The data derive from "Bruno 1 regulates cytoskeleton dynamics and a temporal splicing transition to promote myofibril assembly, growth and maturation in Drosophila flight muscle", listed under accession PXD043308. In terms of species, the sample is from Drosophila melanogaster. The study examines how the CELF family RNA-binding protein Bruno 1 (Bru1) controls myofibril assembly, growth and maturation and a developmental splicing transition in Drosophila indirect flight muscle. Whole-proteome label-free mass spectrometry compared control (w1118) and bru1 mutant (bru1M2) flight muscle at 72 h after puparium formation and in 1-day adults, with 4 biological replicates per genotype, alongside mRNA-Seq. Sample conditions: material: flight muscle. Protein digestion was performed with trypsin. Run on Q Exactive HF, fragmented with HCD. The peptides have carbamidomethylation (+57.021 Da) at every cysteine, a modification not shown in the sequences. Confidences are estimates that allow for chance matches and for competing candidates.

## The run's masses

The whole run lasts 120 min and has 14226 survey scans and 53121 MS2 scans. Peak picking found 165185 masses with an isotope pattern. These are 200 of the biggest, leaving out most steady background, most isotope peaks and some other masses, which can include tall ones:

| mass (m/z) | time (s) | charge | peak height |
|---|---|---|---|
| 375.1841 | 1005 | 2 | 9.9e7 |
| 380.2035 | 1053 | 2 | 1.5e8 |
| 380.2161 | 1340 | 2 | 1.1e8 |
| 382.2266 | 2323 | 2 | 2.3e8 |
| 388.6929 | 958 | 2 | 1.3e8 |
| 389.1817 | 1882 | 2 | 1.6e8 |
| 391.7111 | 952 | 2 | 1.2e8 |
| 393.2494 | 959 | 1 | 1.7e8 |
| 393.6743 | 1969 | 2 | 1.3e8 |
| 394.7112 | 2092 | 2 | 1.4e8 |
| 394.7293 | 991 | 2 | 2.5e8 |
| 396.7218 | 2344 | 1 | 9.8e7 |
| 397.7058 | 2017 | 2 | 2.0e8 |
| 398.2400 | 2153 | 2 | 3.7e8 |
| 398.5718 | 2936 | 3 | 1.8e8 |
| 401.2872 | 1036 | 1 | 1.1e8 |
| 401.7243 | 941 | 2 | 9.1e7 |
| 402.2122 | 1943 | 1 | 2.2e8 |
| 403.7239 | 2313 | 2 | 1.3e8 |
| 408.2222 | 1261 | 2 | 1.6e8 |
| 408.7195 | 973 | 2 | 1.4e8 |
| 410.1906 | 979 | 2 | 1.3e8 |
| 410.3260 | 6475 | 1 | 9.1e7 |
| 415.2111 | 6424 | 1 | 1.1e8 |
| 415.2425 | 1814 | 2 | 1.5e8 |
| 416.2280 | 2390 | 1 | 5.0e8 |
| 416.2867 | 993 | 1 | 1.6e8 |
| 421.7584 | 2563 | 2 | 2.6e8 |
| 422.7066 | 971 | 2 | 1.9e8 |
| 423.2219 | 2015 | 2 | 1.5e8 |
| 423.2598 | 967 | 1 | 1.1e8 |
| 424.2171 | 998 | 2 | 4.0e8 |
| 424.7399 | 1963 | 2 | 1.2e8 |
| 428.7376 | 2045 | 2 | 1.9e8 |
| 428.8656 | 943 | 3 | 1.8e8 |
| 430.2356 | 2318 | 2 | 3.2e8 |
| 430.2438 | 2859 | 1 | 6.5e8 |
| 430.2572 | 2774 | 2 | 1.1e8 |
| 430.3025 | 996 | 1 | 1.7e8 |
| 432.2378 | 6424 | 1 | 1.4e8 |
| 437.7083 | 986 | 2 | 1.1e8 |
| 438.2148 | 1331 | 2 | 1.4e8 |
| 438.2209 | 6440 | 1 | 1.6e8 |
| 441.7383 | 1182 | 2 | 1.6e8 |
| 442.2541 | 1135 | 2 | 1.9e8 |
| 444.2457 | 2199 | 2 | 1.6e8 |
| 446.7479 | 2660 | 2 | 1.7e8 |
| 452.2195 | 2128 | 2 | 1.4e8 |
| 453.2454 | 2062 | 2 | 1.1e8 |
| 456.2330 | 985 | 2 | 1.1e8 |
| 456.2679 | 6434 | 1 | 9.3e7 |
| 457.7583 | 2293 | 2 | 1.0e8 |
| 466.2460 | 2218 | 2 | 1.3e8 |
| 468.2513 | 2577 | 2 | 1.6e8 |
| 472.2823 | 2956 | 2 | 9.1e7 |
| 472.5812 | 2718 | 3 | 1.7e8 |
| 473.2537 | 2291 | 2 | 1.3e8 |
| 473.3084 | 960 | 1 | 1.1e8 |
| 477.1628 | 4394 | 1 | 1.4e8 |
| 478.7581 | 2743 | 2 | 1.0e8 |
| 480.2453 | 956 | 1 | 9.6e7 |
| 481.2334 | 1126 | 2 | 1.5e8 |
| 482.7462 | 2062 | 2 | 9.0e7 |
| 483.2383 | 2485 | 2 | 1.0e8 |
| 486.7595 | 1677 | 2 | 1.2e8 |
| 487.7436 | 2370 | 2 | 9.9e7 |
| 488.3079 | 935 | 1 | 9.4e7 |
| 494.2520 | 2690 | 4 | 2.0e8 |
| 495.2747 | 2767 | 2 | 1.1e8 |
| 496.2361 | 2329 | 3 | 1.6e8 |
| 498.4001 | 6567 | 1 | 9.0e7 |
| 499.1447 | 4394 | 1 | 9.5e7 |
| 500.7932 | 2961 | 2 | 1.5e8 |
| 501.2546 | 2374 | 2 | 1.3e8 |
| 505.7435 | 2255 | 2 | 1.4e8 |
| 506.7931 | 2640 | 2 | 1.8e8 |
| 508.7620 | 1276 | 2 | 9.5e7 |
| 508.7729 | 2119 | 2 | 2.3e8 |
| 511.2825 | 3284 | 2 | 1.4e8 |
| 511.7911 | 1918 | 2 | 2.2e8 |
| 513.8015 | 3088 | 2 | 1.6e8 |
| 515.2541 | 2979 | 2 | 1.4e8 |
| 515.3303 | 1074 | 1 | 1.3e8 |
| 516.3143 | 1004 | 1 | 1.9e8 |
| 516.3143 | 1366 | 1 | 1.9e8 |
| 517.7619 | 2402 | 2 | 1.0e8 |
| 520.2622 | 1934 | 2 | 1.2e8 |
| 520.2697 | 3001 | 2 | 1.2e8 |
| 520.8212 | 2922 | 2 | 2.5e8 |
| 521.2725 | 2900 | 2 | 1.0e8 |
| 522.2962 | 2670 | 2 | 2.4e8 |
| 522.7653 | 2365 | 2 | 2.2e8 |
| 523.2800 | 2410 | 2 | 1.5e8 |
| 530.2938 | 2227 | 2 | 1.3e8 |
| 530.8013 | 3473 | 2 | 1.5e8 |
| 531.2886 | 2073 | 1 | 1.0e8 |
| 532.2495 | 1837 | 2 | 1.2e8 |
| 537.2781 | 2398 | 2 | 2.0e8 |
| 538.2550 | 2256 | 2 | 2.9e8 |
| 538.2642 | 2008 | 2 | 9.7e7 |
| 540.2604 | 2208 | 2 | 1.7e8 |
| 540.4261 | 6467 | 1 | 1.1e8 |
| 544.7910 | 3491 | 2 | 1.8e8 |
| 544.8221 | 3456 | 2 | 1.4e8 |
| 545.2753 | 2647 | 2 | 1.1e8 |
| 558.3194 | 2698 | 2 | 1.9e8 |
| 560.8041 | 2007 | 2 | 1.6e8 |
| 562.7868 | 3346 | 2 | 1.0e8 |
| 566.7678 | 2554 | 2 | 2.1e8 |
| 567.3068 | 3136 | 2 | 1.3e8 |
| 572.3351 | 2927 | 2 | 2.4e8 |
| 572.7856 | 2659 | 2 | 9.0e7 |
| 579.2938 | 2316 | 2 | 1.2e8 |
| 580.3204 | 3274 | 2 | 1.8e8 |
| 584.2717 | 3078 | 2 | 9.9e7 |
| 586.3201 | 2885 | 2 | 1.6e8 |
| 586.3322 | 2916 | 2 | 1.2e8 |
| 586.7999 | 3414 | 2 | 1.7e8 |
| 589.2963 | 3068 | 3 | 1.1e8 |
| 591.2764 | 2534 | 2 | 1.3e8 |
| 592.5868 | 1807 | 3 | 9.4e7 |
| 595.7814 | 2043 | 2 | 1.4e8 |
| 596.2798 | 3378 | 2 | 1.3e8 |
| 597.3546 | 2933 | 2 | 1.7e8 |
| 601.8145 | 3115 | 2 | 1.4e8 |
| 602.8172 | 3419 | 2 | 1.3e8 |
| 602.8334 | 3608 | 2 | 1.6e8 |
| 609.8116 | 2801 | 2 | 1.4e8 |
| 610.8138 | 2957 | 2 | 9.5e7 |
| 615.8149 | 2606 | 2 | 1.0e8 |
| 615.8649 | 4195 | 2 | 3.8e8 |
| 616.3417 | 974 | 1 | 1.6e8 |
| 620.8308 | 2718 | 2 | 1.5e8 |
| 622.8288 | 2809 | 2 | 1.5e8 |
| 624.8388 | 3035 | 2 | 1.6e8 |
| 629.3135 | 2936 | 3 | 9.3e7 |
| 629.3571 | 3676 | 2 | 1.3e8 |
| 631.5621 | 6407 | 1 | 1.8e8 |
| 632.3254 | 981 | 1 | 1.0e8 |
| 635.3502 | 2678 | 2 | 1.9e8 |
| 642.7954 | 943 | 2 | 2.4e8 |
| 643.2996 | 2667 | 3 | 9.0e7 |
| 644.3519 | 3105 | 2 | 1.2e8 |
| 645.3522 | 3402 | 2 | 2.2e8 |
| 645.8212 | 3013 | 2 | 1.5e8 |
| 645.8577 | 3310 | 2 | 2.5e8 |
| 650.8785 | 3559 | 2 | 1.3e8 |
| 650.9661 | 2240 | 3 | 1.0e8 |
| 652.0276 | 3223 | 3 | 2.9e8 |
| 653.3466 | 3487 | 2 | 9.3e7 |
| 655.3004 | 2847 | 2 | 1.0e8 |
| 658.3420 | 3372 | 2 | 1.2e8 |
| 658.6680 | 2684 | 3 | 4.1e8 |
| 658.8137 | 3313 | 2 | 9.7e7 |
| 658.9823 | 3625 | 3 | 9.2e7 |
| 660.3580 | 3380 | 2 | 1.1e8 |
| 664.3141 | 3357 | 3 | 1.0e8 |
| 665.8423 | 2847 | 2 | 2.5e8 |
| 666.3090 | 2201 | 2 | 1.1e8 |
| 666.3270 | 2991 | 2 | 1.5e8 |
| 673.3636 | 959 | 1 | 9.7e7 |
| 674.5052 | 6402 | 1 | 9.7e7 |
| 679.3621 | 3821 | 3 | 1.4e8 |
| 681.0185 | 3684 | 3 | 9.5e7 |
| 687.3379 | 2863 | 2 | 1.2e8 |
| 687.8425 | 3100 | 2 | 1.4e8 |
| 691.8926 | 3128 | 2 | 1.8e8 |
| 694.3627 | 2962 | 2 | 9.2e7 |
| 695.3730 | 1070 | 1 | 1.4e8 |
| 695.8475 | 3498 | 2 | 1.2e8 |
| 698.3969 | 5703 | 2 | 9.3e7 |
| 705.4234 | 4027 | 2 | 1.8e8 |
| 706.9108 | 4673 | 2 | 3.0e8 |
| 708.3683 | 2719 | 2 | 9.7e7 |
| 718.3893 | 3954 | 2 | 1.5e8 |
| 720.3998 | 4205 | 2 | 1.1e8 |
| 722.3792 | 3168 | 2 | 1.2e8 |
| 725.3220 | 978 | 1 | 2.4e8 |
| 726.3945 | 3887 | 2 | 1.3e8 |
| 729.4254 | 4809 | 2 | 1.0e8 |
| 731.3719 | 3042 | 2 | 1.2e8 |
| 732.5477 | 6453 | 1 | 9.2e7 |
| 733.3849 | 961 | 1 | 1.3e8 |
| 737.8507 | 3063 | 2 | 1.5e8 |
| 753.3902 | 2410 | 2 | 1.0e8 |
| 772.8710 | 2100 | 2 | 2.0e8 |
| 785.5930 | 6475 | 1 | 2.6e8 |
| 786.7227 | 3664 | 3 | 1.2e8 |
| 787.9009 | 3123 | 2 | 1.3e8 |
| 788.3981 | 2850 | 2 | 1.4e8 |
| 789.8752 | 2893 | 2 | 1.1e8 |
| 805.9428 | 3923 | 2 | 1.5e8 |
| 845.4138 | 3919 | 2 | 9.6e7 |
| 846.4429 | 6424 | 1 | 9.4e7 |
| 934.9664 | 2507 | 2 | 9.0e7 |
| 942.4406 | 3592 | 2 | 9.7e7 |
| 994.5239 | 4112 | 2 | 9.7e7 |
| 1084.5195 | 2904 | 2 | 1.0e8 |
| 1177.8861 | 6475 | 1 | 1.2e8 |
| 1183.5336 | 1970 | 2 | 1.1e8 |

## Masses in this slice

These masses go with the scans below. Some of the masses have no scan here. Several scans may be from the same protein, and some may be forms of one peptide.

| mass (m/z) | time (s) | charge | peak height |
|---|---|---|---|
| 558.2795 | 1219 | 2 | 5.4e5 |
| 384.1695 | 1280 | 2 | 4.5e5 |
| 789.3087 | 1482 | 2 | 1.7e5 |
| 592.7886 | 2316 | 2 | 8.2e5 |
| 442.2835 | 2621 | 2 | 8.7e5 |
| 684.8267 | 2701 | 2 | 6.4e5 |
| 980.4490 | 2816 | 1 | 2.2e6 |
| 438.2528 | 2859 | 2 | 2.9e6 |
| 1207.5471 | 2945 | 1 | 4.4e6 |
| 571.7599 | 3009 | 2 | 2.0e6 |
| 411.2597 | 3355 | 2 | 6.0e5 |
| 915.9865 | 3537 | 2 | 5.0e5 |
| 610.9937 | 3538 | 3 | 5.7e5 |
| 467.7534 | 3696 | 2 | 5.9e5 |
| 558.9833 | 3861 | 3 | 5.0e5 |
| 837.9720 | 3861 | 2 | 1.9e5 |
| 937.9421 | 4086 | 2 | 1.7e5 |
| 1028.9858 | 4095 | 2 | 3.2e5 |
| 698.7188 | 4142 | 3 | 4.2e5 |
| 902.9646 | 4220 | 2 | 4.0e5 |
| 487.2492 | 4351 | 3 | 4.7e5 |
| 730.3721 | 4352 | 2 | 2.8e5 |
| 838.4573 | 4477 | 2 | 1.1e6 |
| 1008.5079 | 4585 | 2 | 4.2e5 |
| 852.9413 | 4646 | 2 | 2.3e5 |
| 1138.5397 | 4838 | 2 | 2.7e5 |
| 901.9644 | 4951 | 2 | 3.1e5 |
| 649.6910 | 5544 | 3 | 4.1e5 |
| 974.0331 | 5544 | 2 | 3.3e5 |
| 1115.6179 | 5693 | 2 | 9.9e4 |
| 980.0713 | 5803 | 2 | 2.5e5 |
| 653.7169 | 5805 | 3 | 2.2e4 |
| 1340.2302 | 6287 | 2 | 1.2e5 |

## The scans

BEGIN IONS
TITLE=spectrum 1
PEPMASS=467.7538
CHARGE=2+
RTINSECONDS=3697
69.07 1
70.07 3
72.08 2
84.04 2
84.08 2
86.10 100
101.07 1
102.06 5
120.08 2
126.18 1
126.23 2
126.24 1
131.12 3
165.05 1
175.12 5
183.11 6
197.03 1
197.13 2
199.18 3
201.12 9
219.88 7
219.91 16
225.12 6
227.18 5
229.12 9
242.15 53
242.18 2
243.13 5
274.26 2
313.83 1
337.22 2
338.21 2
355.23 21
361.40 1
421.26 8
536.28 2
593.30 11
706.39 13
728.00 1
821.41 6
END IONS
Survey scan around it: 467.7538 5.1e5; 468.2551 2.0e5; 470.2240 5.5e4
Ranking:
1. IDLGDFVR	99%
Labelled peaks: 72.08: V immonium; 86.10: L/I immonium; 120.08: F immonium; 175.12: y1; 201.12: a2; 229.12: b2; 421.26: y3; 536.28: y4; 593.30: y5; 706.39: y6; 821.41: y7

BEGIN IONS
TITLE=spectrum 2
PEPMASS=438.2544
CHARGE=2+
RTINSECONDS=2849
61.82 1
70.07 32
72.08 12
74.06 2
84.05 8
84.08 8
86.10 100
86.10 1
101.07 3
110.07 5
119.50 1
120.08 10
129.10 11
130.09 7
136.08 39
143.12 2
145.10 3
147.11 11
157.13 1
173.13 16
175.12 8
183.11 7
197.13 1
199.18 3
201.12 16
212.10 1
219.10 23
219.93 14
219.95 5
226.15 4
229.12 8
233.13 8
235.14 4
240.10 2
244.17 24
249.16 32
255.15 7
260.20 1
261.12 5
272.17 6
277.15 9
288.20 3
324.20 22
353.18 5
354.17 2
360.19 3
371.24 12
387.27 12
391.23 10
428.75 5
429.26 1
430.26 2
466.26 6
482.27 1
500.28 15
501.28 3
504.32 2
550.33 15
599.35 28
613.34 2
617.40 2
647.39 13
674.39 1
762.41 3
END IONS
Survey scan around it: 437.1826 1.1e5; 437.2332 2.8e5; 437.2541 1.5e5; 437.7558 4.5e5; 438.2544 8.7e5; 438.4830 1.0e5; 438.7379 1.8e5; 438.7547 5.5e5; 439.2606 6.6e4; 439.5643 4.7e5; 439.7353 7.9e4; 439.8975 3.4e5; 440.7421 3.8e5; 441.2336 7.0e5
Ranking:
1. LDPYVIR	95%
Labelled peaks: 70.07: P immonium; 72.08: V immonium; 86.10: L/I immonium; 136.08: Y immonium; 175.12: y1; 201.12: a2; 229.12: b2; 233.13: PY-CO internal; 261.12: PY internal; 288.20: y2; 324.20: y5^2; 360.19: PYV internal; 387.27: y3; 550.33: y4; 647.39: y5; 762.41: y6

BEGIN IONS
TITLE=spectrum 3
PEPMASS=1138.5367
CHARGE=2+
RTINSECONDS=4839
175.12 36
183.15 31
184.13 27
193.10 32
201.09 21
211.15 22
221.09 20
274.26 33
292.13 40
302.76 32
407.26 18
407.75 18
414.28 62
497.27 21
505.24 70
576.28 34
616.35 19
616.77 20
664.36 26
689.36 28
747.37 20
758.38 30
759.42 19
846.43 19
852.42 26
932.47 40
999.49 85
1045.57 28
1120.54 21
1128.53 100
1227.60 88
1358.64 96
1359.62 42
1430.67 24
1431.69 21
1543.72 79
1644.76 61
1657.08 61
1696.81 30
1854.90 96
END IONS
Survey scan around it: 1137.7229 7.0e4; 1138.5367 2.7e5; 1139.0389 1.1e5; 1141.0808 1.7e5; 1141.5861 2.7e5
Ranking:
1. GYAEPLTNAMVEFYLASQDR at M+1	99%
Labelled peaks: 175.12: y1; 183.15: PL-CO internal; 193.10: a2; 201.09: AE internal; 211.15: PL internal; 221.09: b2; 292.13: b3; 497.27: PLTNA internal; 505.24: y4; 576.28: y5; 689.36: y6; 852.42: y7; 999.49: y8; 1128.53: y9; 1227.60: y10; 1358.64: y11; 1543.72: y13; 1644.76: y14; 1854.90: y16

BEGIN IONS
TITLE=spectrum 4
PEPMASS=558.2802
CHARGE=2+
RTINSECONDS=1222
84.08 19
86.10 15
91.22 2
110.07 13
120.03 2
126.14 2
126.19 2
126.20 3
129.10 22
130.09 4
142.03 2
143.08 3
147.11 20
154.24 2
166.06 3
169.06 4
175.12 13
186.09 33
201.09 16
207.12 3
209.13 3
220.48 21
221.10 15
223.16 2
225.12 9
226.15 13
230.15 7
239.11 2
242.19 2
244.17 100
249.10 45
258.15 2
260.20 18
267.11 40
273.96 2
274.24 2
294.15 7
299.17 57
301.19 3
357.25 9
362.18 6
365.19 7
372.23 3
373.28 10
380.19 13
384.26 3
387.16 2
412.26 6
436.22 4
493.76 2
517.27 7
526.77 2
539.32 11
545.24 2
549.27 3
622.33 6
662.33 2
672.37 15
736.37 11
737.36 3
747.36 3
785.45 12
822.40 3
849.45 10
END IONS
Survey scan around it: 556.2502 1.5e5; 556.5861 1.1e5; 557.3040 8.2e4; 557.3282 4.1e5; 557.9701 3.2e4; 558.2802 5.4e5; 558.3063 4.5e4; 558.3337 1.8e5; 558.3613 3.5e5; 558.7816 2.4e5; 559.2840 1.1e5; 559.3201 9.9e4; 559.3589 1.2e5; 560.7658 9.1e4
Ranking:
1. EHINSVAAM[Oxidation]K	99%
Labelled peaks: 84.08: K-NH3 immonium; 86.10: L/I immonium; 110.07: H immonium; 129.10: y1-H2O; 130.09: y1-NH3; 147.11: y1; 230.15: y2-CH4SO; 239.11: a2; 249.10: b2-H2O; 258.15: SVA internal; 267.11: b2; 294.15: y2; 301.19: y3-CH4SO; 362.18: b3-H2O; 365.19: y3; 372.23: y4-CH4SO; 380.19: b3; 436.22: y4; 493.76: y9^2; 549.27: parent-H2O^2; 622.33: y6; 662.33: b6-H2O; 672.37: y7-CH4SO; 736.37: y7; 785.45: y8-CH4SO; 822.40: b8; 849.45: y8

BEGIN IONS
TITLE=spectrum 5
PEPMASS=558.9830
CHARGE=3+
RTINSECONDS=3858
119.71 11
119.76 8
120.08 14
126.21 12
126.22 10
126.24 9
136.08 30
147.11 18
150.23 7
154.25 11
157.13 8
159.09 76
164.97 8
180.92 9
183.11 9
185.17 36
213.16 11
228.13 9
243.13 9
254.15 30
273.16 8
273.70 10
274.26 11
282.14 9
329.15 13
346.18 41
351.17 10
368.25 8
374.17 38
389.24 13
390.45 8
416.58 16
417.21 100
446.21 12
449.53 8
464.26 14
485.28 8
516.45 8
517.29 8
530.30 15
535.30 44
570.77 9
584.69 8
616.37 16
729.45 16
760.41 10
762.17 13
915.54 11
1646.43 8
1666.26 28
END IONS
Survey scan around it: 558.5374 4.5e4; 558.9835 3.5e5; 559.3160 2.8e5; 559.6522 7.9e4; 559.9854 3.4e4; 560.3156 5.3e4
Ranking:
1. NVHLAPQWLVQLEK	99%
Labelled peaks: 147.11: y1; 159.09: W immonium; 351.17: b3; 389.24: y3; 464.26: b4; 517.29: y4; 530.30: b9^2; 535.30: b5; 616.37: y5; 729.45: y6; 760.41: b7; 915.54: y7

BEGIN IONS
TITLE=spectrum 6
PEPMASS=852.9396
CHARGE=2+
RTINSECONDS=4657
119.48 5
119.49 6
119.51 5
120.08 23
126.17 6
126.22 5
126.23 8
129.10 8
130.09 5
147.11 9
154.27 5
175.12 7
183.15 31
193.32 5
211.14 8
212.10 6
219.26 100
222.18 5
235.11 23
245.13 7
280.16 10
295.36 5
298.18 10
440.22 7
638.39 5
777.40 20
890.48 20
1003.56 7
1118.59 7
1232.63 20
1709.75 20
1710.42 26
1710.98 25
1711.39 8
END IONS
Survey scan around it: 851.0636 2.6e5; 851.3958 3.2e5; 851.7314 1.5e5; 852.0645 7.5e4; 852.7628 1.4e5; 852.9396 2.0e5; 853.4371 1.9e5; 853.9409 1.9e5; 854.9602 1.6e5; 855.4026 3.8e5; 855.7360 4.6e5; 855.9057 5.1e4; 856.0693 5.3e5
Ranking:
1. DFPINDLLSATELEK	90%
Labelled peaks: 120.08: F immonium; 129.10: y1-H2O; 130.09: y1-NH3; 147.11: y1; 235.11: a2; 777.40: y7; 890.48: y8; 1003.56: y9; 1118.59: y10; 1232.63: y11

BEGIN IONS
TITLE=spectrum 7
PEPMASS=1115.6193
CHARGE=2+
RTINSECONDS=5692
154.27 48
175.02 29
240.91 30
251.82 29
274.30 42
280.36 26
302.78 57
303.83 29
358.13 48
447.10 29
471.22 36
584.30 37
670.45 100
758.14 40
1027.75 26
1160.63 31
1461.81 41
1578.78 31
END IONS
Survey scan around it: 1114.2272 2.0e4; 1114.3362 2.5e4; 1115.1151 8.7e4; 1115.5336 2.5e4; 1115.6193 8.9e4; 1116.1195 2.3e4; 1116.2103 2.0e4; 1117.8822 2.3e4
Ranking:
1. NNELLLASTIMMDLPVTILK at M+1	90%
Labelled peaks: 358.13: b3; 471.22: b4; 584.30: b5; 670.45: y6; 1160.63: y10; 1461.81: y13

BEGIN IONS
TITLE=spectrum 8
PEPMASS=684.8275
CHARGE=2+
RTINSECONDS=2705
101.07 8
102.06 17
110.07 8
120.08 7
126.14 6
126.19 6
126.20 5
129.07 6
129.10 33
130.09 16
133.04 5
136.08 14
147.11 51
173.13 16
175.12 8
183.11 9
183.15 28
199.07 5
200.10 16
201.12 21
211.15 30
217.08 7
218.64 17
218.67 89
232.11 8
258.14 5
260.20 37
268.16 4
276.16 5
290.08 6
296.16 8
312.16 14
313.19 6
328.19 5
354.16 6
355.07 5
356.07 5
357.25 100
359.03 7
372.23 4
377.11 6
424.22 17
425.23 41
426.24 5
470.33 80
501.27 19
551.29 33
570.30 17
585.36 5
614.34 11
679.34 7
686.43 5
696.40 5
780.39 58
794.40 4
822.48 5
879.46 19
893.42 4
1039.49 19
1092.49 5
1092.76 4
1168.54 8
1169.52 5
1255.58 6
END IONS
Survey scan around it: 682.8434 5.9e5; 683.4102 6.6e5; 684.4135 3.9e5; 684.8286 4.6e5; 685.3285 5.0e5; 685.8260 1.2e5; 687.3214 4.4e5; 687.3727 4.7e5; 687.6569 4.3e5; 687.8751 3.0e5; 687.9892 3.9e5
Ranking:
1. LSECVTQFQEK	99%
Labelled peaks: 101.07: Q immonium; 102.06: E immonium; 120.08: F immonium; 129.10: y1-H2O; 130.09: y1-NH3; 133.04: C(cam) immonium; 147.11: y1; 173.13: a2; 183.11: b2-H2O; 201.12: b2; 258.14: y2-H2O; 276.16: y2; 312.16: b3-H2O; 377.11: SEC internal; 551.29: y4; 679.34: y5; 780.39: y6; 879.46: y7; 1039.49: y8; 1168.54: y9; 1255.58: y10

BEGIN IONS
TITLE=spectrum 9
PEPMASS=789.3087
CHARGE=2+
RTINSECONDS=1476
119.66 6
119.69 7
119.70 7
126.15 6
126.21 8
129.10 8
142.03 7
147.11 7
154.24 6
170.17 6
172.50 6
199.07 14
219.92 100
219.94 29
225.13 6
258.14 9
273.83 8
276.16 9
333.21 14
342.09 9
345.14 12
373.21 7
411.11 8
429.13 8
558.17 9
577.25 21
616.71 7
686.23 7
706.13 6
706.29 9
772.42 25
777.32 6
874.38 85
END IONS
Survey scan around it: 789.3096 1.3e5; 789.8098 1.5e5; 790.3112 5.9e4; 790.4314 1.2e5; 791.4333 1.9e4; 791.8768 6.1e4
Ranking:
1. EDDSEQPAEGEDEK	90%
Labelled peaks: 129.10: y1-H2O; 147.11: y1; 258.14: y2-H2O; 276.16: y2; 342.09: b3-H2O; 345.14: SEQ internal; 429.13: b4-H2O; 558.17: b5-H2O; 577.25: y5; 686.23: b6-H2O; 706.29: y6; 777.32: y7; 874.38: y8

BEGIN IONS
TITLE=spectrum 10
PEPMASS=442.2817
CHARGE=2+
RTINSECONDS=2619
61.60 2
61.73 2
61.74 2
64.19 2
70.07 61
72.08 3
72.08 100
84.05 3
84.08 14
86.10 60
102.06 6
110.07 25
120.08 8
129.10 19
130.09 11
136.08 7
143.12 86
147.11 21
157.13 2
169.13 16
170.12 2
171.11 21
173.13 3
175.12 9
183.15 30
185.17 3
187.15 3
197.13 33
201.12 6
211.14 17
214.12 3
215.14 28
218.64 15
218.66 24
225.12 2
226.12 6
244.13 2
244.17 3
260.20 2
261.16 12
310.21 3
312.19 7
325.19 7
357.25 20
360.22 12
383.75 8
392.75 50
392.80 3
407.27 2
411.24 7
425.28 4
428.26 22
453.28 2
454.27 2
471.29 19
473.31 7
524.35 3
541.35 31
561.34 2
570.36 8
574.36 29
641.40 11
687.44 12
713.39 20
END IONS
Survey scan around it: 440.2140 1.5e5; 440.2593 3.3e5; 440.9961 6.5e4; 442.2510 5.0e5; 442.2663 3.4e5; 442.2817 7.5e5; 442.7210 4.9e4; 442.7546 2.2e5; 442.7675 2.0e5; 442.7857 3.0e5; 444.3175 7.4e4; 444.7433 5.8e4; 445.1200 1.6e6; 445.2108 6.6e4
Ranking:
1. VPLTIVNK	90%
Labelled peaks: 70.07: P immonium; 72.08: V immonium; 84.08: K-NH3 immonium; 86.10: L/I immonium; 129.10: y1-H2O; 130.09: y1-NH3; 147.11: y1; 169.13: a2; 183.15: PL-CO internal; 187.15: LT-CO internal; 197.13: b2; 211.14: PL internal; 214.12: VN internal; 215.14: LT internal; 244.13: y2-NH3; 261.16: y2; 310.21: b3; 312.19: PLT internal; 360.22: y3; 383.75: y7-H2O^2; 392.75: y7^2; 425.28: PLTI internal; 473.31: y4; 524.35: b5; 574.36: y5; 687.44: y6

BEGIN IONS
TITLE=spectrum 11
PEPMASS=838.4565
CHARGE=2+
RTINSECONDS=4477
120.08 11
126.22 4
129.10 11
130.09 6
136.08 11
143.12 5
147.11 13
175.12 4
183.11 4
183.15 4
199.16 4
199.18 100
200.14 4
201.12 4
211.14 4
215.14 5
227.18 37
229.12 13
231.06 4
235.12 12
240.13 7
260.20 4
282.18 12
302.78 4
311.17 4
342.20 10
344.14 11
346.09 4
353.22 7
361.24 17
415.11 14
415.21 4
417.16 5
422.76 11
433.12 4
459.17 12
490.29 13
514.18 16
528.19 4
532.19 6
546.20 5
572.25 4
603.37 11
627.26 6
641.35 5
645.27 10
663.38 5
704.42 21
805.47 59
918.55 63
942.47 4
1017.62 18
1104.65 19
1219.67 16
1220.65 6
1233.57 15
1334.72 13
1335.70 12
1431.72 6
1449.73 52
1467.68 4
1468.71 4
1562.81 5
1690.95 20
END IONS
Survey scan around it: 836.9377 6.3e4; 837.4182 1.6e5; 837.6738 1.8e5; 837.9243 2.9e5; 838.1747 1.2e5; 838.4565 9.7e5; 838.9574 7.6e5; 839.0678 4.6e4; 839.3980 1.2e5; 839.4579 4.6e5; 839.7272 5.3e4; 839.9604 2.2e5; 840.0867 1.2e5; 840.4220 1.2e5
Ranking:
1. ILDDDSVITTLETLK	99%
Labelled peaks: 129.10: y1-H2O; 130.09: y1-NH3; 147.11: y1; 199.18: a2; 201.12: LD-CO internal; 215.14: IT internal; 227.18: b2; 229.12: LD internal; 231.06: DD internal; 260.20: y2; 342.20: b3; 344.14: LDD internal; 346.09: DDD internal; 361.24: y3; 417.16: DDSV internal; 433.12: DDDS internal; 459.17: LDDD internal; 490.29: y4; 572.25: b5; 603.37: y5; 704.42: y6; 805.47: y7; 918.55: y8; 1017.62: y9; 1104.65: y10; 1219.67: y11; 1334.72: y12; 1431.72: y13-H2O; 1449.73: y13; 1562.81: y14

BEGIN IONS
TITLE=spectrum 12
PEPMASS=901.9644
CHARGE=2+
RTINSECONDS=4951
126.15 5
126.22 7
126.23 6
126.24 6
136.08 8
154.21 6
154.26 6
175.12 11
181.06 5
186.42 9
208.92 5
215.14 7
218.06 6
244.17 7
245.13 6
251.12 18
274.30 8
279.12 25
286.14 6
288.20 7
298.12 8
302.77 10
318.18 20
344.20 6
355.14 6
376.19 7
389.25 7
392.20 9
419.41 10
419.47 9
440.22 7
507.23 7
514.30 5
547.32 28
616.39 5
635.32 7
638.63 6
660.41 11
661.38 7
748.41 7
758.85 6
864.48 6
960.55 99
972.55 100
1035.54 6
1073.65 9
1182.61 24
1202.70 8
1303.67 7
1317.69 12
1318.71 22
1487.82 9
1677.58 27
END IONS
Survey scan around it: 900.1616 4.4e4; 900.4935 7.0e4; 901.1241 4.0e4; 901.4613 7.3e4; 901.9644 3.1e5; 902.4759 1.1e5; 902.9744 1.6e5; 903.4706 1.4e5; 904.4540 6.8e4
Ranking:
1. MFLDIFSTVLYNNPK at M+1	99%
Labelled peaks: 136.08: Y immonium; 244.17: y2; 251.12: a2; 279.12: b2; 392.20: b3; 507.23: b4; 635.32: y5; 748.41: y6; 1035.54: y9; 1182.61: y10

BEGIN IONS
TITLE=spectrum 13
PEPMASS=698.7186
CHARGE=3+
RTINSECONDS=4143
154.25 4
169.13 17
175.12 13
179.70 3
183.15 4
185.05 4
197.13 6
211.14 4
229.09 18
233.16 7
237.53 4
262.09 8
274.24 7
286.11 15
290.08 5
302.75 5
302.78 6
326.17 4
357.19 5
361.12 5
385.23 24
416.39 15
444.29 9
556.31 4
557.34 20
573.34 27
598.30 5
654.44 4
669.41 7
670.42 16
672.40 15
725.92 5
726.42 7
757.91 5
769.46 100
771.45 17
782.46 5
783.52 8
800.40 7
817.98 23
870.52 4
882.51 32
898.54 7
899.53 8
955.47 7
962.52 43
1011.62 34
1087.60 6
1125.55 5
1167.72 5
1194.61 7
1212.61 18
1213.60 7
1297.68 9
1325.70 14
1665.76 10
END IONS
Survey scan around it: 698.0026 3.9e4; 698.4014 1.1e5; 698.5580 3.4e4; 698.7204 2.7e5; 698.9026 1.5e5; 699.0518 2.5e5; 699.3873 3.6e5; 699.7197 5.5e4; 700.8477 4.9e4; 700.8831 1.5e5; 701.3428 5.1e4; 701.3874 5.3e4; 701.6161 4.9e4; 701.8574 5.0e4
Ranking:
1. GICEAIRPLDSLPVEGLVR	99%
Labelled peaks: 169.13: PV-CO internal; 175.12: y1; 183.15: PL-CO internal; 197.13: PV internal; 211.14: PL internal; 326.17: PLD internal; 361.12: CEA internal; 385.23: y7^2; 444.29: y4; 556.31: y5-NH3; 573.34: y5; 598.30: b11-NH3^2; 672.40: y6; 725.92: y13^2; 726.42: y13^2+i; 769.46: y7; 782.46: y14^2; 800.40: b7; 817.98: y15^2; 882.51: y16^2; 962.52: y17^2; 1125.55: b10; 1194.61: b11-H2O; 1212.61: b11; 1325.70: b12

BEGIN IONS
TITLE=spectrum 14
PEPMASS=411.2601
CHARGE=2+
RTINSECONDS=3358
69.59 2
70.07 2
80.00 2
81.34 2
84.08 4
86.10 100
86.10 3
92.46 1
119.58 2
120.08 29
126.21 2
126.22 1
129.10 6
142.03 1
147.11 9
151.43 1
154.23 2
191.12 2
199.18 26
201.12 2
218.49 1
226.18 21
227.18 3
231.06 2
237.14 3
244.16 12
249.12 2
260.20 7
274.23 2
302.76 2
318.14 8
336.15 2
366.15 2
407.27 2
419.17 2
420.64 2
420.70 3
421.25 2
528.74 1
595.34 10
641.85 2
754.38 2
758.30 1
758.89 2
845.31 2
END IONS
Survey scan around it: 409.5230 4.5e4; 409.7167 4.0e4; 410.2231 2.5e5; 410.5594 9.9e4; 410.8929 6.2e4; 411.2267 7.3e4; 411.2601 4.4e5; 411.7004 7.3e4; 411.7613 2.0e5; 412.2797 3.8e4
Ranking:
1. LLTSFLK	80%
Labelled peaks: 84.08: K-NH3 immonium; 86.10: L/I immonium; 120.08: F immonium; 129.10: y1-H2O; 147.11: y1; 199.18: a2; 227.18: b2; 260.20: y2; 318.14: TSF-H2O internal; 336.15: TSF internal; 407.27: y3; 595.34: y5

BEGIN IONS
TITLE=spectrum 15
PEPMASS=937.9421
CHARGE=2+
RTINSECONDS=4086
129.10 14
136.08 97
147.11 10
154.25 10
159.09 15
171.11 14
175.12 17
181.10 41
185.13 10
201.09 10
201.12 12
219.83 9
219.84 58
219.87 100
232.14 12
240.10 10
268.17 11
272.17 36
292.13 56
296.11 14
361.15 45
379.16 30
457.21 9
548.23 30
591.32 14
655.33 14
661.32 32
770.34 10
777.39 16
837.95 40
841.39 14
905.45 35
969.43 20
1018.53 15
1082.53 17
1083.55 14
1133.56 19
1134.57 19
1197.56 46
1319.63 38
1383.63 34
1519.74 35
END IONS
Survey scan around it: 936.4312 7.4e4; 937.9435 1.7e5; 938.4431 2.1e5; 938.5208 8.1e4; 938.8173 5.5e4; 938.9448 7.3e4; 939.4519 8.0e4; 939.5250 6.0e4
Ranking:
1. YQSLWDLQADM[Oxidation]LYGR	99%
Labelled peaks: 136.08: Y immonium; 159.09: W immonium; 175.12: y1; 232.14: y2; 292.13: b2; 361.15: b3-H2O; 379.16: b3; 591.32: y5-CH4SO; 655.33: y5; 770.34: y6; 777.39: y7-CH4SO; 841.39: y7; 905.45: y8-CH4SO; 969.43: y8; 1018.53: y9-CH4SO; 1082.53: y9; 1133.56: y10-CH4SO; 1134.57: y10-CH4SO+i; 1197.56: y10; 1319.63: y11-CH4SO; 1383.63: y11; 1519.74: y13-CH4SO

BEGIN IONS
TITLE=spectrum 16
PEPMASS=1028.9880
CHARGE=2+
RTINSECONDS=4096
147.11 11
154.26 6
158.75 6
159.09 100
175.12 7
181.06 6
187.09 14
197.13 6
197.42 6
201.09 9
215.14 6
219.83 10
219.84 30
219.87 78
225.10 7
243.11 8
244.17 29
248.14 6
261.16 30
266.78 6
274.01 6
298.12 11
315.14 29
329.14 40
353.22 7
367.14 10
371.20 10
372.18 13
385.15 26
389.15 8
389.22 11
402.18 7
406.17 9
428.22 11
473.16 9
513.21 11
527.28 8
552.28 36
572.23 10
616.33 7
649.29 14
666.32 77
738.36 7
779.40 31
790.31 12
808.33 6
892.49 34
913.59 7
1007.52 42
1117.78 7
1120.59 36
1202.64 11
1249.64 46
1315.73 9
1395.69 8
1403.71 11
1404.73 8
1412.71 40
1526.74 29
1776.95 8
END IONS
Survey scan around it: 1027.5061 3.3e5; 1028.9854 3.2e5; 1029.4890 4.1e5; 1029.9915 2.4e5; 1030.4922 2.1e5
Ranking:
1. ESWQNYELDLINYQNK	99%
Labelled peaks: 147.11: y1; 159.09: W immonium; 243.11: QN internal; 261.16: y2; 315.14: WQ internal; 371.20: y3-H2O; 372.18: y3-NH3; 385.15: b3-H2O; 389.22: y3; 402.18: SWQ internal; 406.17: QNY internal; 513.21: b4-H2O; 552.28: y4; 616.33: y10-H2O^2; 649.29: y5-NH3; 666.32: y5; 779.40: y6; 790.31: b6-H2O; 808.33: b6; 892.49: y7; 1007.52: y8; 1120.59: y9; 1249.64: y10; 1395.69: y11-NH3; 1412.71: y11; 1526.74: y12

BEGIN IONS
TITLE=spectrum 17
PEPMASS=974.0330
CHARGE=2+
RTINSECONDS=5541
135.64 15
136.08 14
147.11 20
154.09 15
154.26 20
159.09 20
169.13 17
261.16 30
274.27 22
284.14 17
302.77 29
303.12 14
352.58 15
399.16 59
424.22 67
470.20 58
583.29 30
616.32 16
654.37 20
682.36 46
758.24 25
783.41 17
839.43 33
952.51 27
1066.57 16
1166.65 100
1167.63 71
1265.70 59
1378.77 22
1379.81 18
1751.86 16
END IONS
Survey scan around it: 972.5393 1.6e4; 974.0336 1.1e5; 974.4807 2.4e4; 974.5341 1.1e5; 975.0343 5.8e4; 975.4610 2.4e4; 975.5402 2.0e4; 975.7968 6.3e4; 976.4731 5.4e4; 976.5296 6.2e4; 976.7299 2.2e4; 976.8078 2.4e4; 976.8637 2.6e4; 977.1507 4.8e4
Ranking:
1. VPWDALVTLLSQSIYGGK	90%
Labelled peaks: 136.08: Y immonium; 147.11: y1; 159.09: W immonium; 169.13: a2; 261.16: y3; 284.14: PW internal; 399.16: PWD internal; 424.22: y4; 470.20: PWDA internal; 583.29: PWDAL internal; 682.36: b6; 839.43: y8; 952.51: y9; 1166.65: y11; 1265.70: y12; 1378.77: y13

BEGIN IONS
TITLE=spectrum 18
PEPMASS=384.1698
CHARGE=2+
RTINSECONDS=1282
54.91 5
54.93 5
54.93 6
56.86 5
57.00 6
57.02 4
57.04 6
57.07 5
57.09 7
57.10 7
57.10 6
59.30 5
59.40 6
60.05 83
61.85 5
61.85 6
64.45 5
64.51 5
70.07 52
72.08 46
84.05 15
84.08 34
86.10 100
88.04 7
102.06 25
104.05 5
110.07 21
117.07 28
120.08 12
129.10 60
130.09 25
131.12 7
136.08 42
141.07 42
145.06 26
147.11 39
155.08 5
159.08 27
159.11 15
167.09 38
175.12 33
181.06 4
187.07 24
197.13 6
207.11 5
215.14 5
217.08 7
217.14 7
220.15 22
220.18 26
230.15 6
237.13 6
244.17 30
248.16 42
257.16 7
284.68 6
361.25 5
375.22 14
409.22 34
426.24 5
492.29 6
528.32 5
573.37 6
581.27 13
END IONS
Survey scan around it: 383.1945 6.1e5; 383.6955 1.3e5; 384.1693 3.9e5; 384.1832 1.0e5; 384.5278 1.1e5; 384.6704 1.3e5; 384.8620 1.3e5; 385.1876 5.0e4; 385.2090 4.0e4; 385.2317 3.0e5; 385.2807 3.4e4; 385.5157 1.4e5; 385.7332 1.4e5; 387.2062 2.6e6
Ranking:
1. ADGDSFR	65%
Labelled peaks: 60.05: S immonium; 88.04: D immonium; 120.08: F immonium; 159.08: a2; 175.12: y1; 187.07: b2; 409.22: y3; 581.27: y5

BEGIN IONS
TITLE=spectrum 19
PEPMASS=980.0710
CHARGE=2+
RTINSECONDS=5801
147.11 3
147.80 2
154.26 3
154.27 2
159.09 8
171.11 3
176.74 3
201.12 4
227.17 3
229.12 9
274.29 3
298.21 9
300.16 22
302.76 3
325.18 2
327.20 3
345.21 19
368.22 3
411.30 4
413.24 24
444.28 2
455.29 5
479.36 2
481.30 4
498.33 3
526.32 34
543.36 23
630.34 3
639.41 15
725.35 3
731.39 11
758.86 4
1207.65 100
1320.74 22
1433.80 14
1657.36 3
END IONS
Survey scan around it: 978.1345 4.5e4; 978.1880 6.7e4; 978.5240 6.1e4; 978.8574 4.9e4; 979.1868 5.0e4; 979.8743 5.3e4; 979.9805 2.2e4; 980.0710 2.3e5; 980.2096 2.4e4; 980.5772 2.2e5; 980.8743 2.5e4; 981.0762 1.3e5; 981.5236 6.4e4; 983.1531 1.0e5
Ranking:
1. DIALLLLPFFSADGIVVR	90%
Labelled peaks: 171.11: GI internal; 201.12: a2; 227.17: LL internal; 229.12: b2; 298.21: IAL internal; 300.16: b3; 411.30: IALL internal; 413.24: b4; 498.33: a5; 526.32: b5; 543.36: y5; 639.41: b6; 1207.65: y11; 1320.74: y12

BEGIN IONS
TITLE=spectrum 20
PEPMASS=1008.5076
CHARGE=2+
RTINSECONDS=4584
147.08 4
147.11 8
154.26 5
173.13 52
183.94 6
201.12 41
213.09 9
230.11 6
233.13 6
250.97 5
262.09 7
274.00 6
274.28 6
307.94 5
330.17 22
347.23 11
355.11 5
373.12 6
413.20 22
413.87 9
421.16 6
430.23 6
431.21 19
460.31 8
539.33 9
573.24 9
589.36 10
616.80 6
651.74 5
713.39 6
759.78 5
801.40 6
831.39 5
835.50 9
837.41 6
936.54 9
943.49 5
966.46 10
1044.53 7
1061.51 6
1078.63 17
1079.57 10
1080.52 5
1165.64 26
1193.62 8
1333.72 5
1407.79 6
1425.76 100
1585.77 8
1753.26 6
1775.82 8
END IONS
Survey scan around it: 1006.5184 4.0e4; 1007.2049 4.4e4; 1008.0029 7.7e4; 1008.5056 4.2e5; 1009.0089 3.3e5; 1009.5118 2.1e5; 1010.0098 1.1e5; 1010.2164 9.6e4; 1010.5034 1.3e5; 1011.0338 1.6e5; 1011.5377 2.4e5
Ranking:
1. SLETCPYSAATFVEILSK	99%
Labelled peaks: 147.11: y1; 173.13: a2; 201.12: b2; 230.11: SAA internal; 262.09: TC internal; 330.17: b3; 347.23: y3; 413.20: b4-H2O; 431.21: b4; 460.31: y4; 573.24: b5-H2O; 589.36: y5; 713.39: y13^2; 835.50: y7; 936.54: y8; 1078.63: y10; 1165.64: y11; 1425.76: y13

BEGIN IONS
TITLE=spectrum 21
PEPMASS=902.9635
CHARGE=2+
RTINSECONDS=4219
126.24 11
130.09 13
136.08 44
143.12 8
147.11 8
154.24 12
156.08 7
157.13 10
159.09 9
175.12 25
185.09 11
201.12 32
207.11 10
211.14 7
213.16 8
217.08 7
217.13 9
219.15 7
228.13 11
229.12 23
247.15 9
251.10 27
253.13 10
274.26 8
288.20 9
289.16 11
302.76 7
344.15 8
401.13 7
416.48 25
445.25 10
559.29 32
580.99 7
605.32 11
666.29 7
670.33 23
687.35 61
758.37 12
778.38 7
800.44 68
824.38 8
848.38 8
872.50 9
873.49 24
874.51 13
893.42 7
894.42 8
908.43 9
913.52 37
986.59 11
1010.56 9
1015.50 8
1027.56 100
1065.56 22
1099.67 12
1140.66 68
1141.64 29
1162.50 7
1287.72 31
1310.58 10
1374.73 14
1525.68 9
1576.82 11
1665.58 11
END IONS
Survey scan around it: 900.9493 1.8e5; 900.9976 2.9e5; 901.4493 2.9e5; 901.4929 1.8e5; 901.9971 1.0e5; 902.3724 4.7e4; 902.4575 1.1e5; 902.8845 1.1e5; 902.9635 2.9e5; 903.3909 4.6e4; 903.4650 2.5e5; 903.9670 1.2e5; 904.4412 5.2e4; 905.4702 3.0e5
Ranking:
1. VEDSSFLNLLQNGVNR	99%
Labelled peaks: 175.12: y1; 201.12: a2; 228.13: LN internal; 229.12: b2; 289.16: y2; 344.15: b3; 445.25: y4; 559.29: y5; 670.33: y6-NH3; 687.35: y6; 800.44: y7; 913.52: y8; 1027.56: y9; 1140.66: y10; 1287.72: y11; 1374.73: y12; 1576.82: y14

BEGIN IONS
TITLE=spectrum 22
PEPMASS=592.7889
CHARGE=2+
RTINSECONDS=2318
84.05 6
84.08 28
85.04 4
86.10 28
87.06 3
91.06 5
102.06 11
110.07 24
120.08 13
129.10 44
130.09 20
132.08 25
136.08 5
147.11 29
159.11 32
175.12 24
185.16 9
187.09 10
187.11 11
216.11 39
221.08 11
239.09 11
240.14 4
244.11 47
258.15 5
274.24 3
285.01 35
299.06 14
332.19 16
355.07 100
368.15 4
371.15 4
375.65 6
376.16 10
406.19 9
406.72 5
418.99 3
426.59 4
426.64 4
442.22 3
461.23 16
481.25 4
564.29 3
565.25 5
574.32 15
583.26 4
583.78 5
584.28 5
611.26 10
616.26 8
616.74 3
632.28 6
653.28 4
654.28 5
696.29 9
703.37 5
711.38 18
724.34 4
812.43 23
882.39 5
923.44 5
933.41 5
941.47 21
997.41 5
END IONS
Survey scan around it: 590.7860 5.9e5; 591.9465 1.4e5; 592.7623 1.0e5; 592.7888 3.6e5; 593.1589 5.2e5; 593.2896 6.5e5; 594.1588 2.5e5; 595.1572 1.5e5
Ranking:
1. GWETHIEGQK	99%
Labelled peaks: 84.05: E-H2O immonium; 84.08: K-NH3 immonium; 86.10: L/I immonium; 102.06: E immonium; 110.07: H immonium; 129.10: y1-H2O; 130.09: y1-NH3; 147.11: y1; 216.11: a2; 244.11: b2; 258.15: y2-NH3; 332.19: y3; 368.15: ETH internal; 406.72: y7^2; 461.23: y4; 574.32: y5; 583.26: a5; 583.78: parent-H2O^2; 584.28: parent-NH3^2; 611.26: b5; 711.38: y6; 724.34: b6; 812.43: y7; 941.47: y8

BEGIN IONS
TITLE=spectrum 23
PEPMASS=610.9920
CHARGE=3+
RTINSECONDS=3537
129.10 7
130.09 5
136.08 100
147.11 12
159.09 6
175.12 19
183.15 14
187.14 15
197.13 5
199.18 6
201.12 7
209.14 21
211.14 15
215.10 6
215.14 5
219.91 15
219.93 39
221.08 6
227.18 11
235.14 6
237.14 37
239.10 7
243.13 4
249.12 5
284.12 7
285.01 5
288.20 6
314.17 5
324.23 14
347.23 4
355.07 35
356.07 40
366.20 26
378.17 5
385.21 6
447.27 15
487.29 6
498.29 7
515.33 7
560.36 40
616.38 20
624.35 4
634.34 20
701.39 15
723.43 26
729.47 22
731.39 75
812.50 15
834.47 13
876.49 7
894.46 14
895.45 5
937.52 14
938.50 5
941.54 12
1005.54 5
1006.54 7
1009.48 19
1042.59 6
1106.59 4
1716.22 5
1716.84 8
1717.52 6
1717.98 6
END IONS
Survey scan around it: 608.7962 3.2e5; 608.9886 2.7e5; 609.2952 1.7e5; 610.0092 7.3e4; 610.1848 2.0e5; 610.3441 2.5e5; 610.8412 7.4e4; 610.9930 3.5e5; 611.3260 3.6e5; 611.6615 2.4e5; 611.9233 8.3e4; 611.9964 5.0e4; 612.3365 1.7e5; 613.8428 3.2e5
Ranking:
1. HVPIIYVDYPGETSLK	99%
Labelled peaks: 129.10: y1-H2O; 130.09: y1-NH3; 136.08: Y immonium; 147.11: y1; 183.15: PI-CO internal; 197.13: VP internal; 199.18: II-CO internal; 201.12: SL internal; 209.14: a2; 211.14: PI internal; 215.10: VD internal; 227.18: II internal; 237.14: b2; 284.12: PGE internal; 324.23: PII internal; 347.23: y3; 366.20: y7^2; 447.27: b4; 487.29: PIIY internal; 560.36: b5; 634.34: y6; 701.39: PIIYVD internal; 723.43: b6; 731.39: y7; 894.46: y8; 937.52: b8; 1009.48: y9

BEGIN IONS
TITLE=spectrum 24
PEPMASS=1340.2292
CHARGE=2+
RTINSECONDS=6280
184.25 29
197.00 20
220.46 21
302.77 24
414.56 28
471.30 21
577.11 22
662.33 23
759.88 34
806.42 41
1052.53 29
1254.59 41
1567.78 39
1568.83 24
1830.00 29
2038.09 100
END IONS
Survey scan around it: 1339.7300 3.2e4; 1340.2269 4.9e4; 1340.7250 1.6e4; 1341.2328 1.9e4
Ranking:
1. LVAEDIPLLFSLLSDVFPNVGYTR at M+1	60%
Labelled peaks: 471.30: PLLF internal; 806.42: y7; 1254.59: y11; 1567.78: y14; 2038.09: y18

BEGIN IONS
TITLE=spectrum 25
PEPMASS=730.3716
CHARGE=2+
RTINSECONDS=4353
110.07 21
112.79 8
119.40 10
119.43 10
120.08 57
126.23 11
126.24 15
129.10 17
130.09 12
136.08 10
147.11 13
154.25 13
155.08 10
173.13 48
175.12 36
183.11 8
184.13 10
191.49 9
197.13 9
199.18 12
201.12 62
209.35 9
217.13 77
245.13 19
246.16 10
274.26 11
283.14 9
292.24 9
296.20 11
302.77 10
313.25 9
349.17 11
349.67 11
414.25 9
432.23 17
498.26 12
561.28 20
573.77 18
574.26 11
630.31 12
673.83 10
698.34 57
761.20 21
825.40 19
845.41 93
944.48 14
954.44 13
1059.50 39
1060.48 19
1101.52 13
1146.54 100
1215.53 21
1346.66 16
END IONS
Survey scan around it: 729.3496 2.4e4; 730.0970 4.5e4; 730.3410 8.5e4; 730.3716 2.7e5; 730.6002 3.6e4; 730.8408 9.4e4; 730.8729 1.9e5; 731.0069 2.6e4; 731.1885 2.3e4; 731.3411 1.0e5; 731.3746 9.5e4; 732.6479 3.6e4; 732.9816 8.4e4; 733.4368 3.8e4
Ranking:
1. LSISDVFHEWAR	99%
Labelled peaks: 110.07: H immonium; 120.08: F immonium; 173.13: a2; 175.12: y1; 183.11: b2-H2O; 201.12: b2; 246.16: y2; 296.20: b3-H2O; 432.23: y3; 498.26: b5-H2O; 561.28: y4; 573.77: y9^2; 630.31: y10^2; 673.83: y11^2; 698.34: y5; 845.41: y6; 944.48: y7; 1059.50: y8; 1146.54: y9; 1346.66: y11

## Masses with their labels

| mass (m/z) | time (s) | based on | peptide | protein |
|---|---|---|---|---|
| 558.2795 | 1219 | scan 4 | EHINSVAAM[Oxidation]K | Dhc64C |
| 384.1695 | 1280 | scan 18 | ADGDSFR (uncertain) | Dhc64C, if the peptide is right |
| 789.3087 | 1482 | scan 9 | EDDSEQPAEGEDEK | Dhc64C |
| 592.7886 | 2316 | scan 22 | GWETHIEGQK | Dhc64C |
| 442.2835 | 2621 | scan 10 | VPLTIVNK | Dhc64C |
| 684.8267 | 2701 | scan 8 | LSECVTQFQEK | Dhc64C |
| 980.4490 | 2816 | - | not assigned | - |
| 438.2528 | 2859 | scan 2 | LDPYVIR | Dhc64C |
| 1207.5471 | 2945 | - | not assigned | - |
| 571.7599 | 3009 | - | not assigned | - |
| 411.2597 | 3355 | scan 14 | LLTSFLK (uncertain) | Dhc64C, if the peptide is right |
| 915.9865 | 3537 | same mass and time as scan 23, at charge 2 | HVPIIYVDYPGETSLK | Dhc64C |
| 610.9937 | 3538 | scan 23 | HVPIIYVDYPGETSLK | Dhc64C |
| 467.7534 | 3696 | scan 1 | IDLGDFVR | Dhc64C |
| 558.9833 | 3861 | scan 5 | NVHLAPQWLVQLEK | Dhc64C |
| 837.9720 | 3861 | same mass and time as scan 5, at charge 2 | NVHLAPQWLVQLEK | Dhc64C |
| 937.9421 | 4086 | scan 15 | YQSLWDLQADM[Oxidation]LYGR | Dhc64C |
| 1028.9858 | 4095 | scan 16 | ESWQNYELDLINYQNK | Dhc64C |
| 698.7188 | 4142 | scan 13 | GICEAIRPLDSLPVEGLVR | Dhc64C |
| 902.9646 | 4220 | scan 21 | VEDSSFLNLLQNGVNR | Dhc64C |
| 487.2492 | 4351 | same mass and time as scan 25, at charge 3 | LSISDVFHEWAR | Dhc64C |
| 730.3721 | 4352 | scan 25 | LSISDVFHEWAR | Dhc64C |
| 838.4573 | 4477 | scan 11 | ILDDDSVITTLETLK | Dhc64C |
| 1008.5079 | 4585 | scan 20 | SLETCPYSAATFVEILSK | Dhc64C |
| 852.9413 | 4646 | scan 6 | DFPINDLLSATELEK | Dhc64C |
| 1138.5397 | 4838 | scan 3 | GYAEPLTNAMVEFYLASQDR at M+1 | Dhc64C |
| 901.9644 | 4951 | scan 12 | MFLDIFSTVLYNNPK at M+1 | Dhc64C |
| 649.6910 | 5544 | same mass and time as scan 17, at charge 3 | VPWDALVTLLSQSIYGGK | Dhc64C |
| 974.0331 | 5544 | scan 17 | VPWDALVTLLSQSIYGGK | Dhc64C |
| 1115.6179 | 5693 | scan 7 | NNELLLASTIMMDLPVTILK at M+1 | Dhc64C |
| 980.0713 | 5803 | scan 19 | DIALLLLPFFSADGIVVR | Dhc64C |
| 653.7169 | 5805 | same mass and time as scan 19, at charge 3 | DIALLLLPFFSADGIVVR | Dhc64C |
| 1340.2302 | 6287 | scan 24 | LVAEDIPLLFSLLSDVFPNVGYTR at M+1 (uncertain) | Dhc64C, if the peptide is right |

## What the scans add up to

- Scans 1, 2, 3, 4, 5, 6, 7, 8, 9, 10, 11, 12, 13, 15, 16, 17, 19, 20, 21, 22, 23 and 25: 22 peptides of Dynein heavy chain, cytoplasmic (Dhc64C, P37276). These scans cover residues 82-95, 236-251, 338-352, 666-675, 687-698, 754-761, 823-840, 857-874, 1047-1061, 1458-1473, 1489-1498, 2403-2420, 2497-2504, 2715-2730, 2749-2768, 2790-2808, 3746-3760, 3817-3831, 4082-4095, 4222-4239 and 4563-4582 of its 4639 residues. Scans 14, 18 and 24 may belong here too.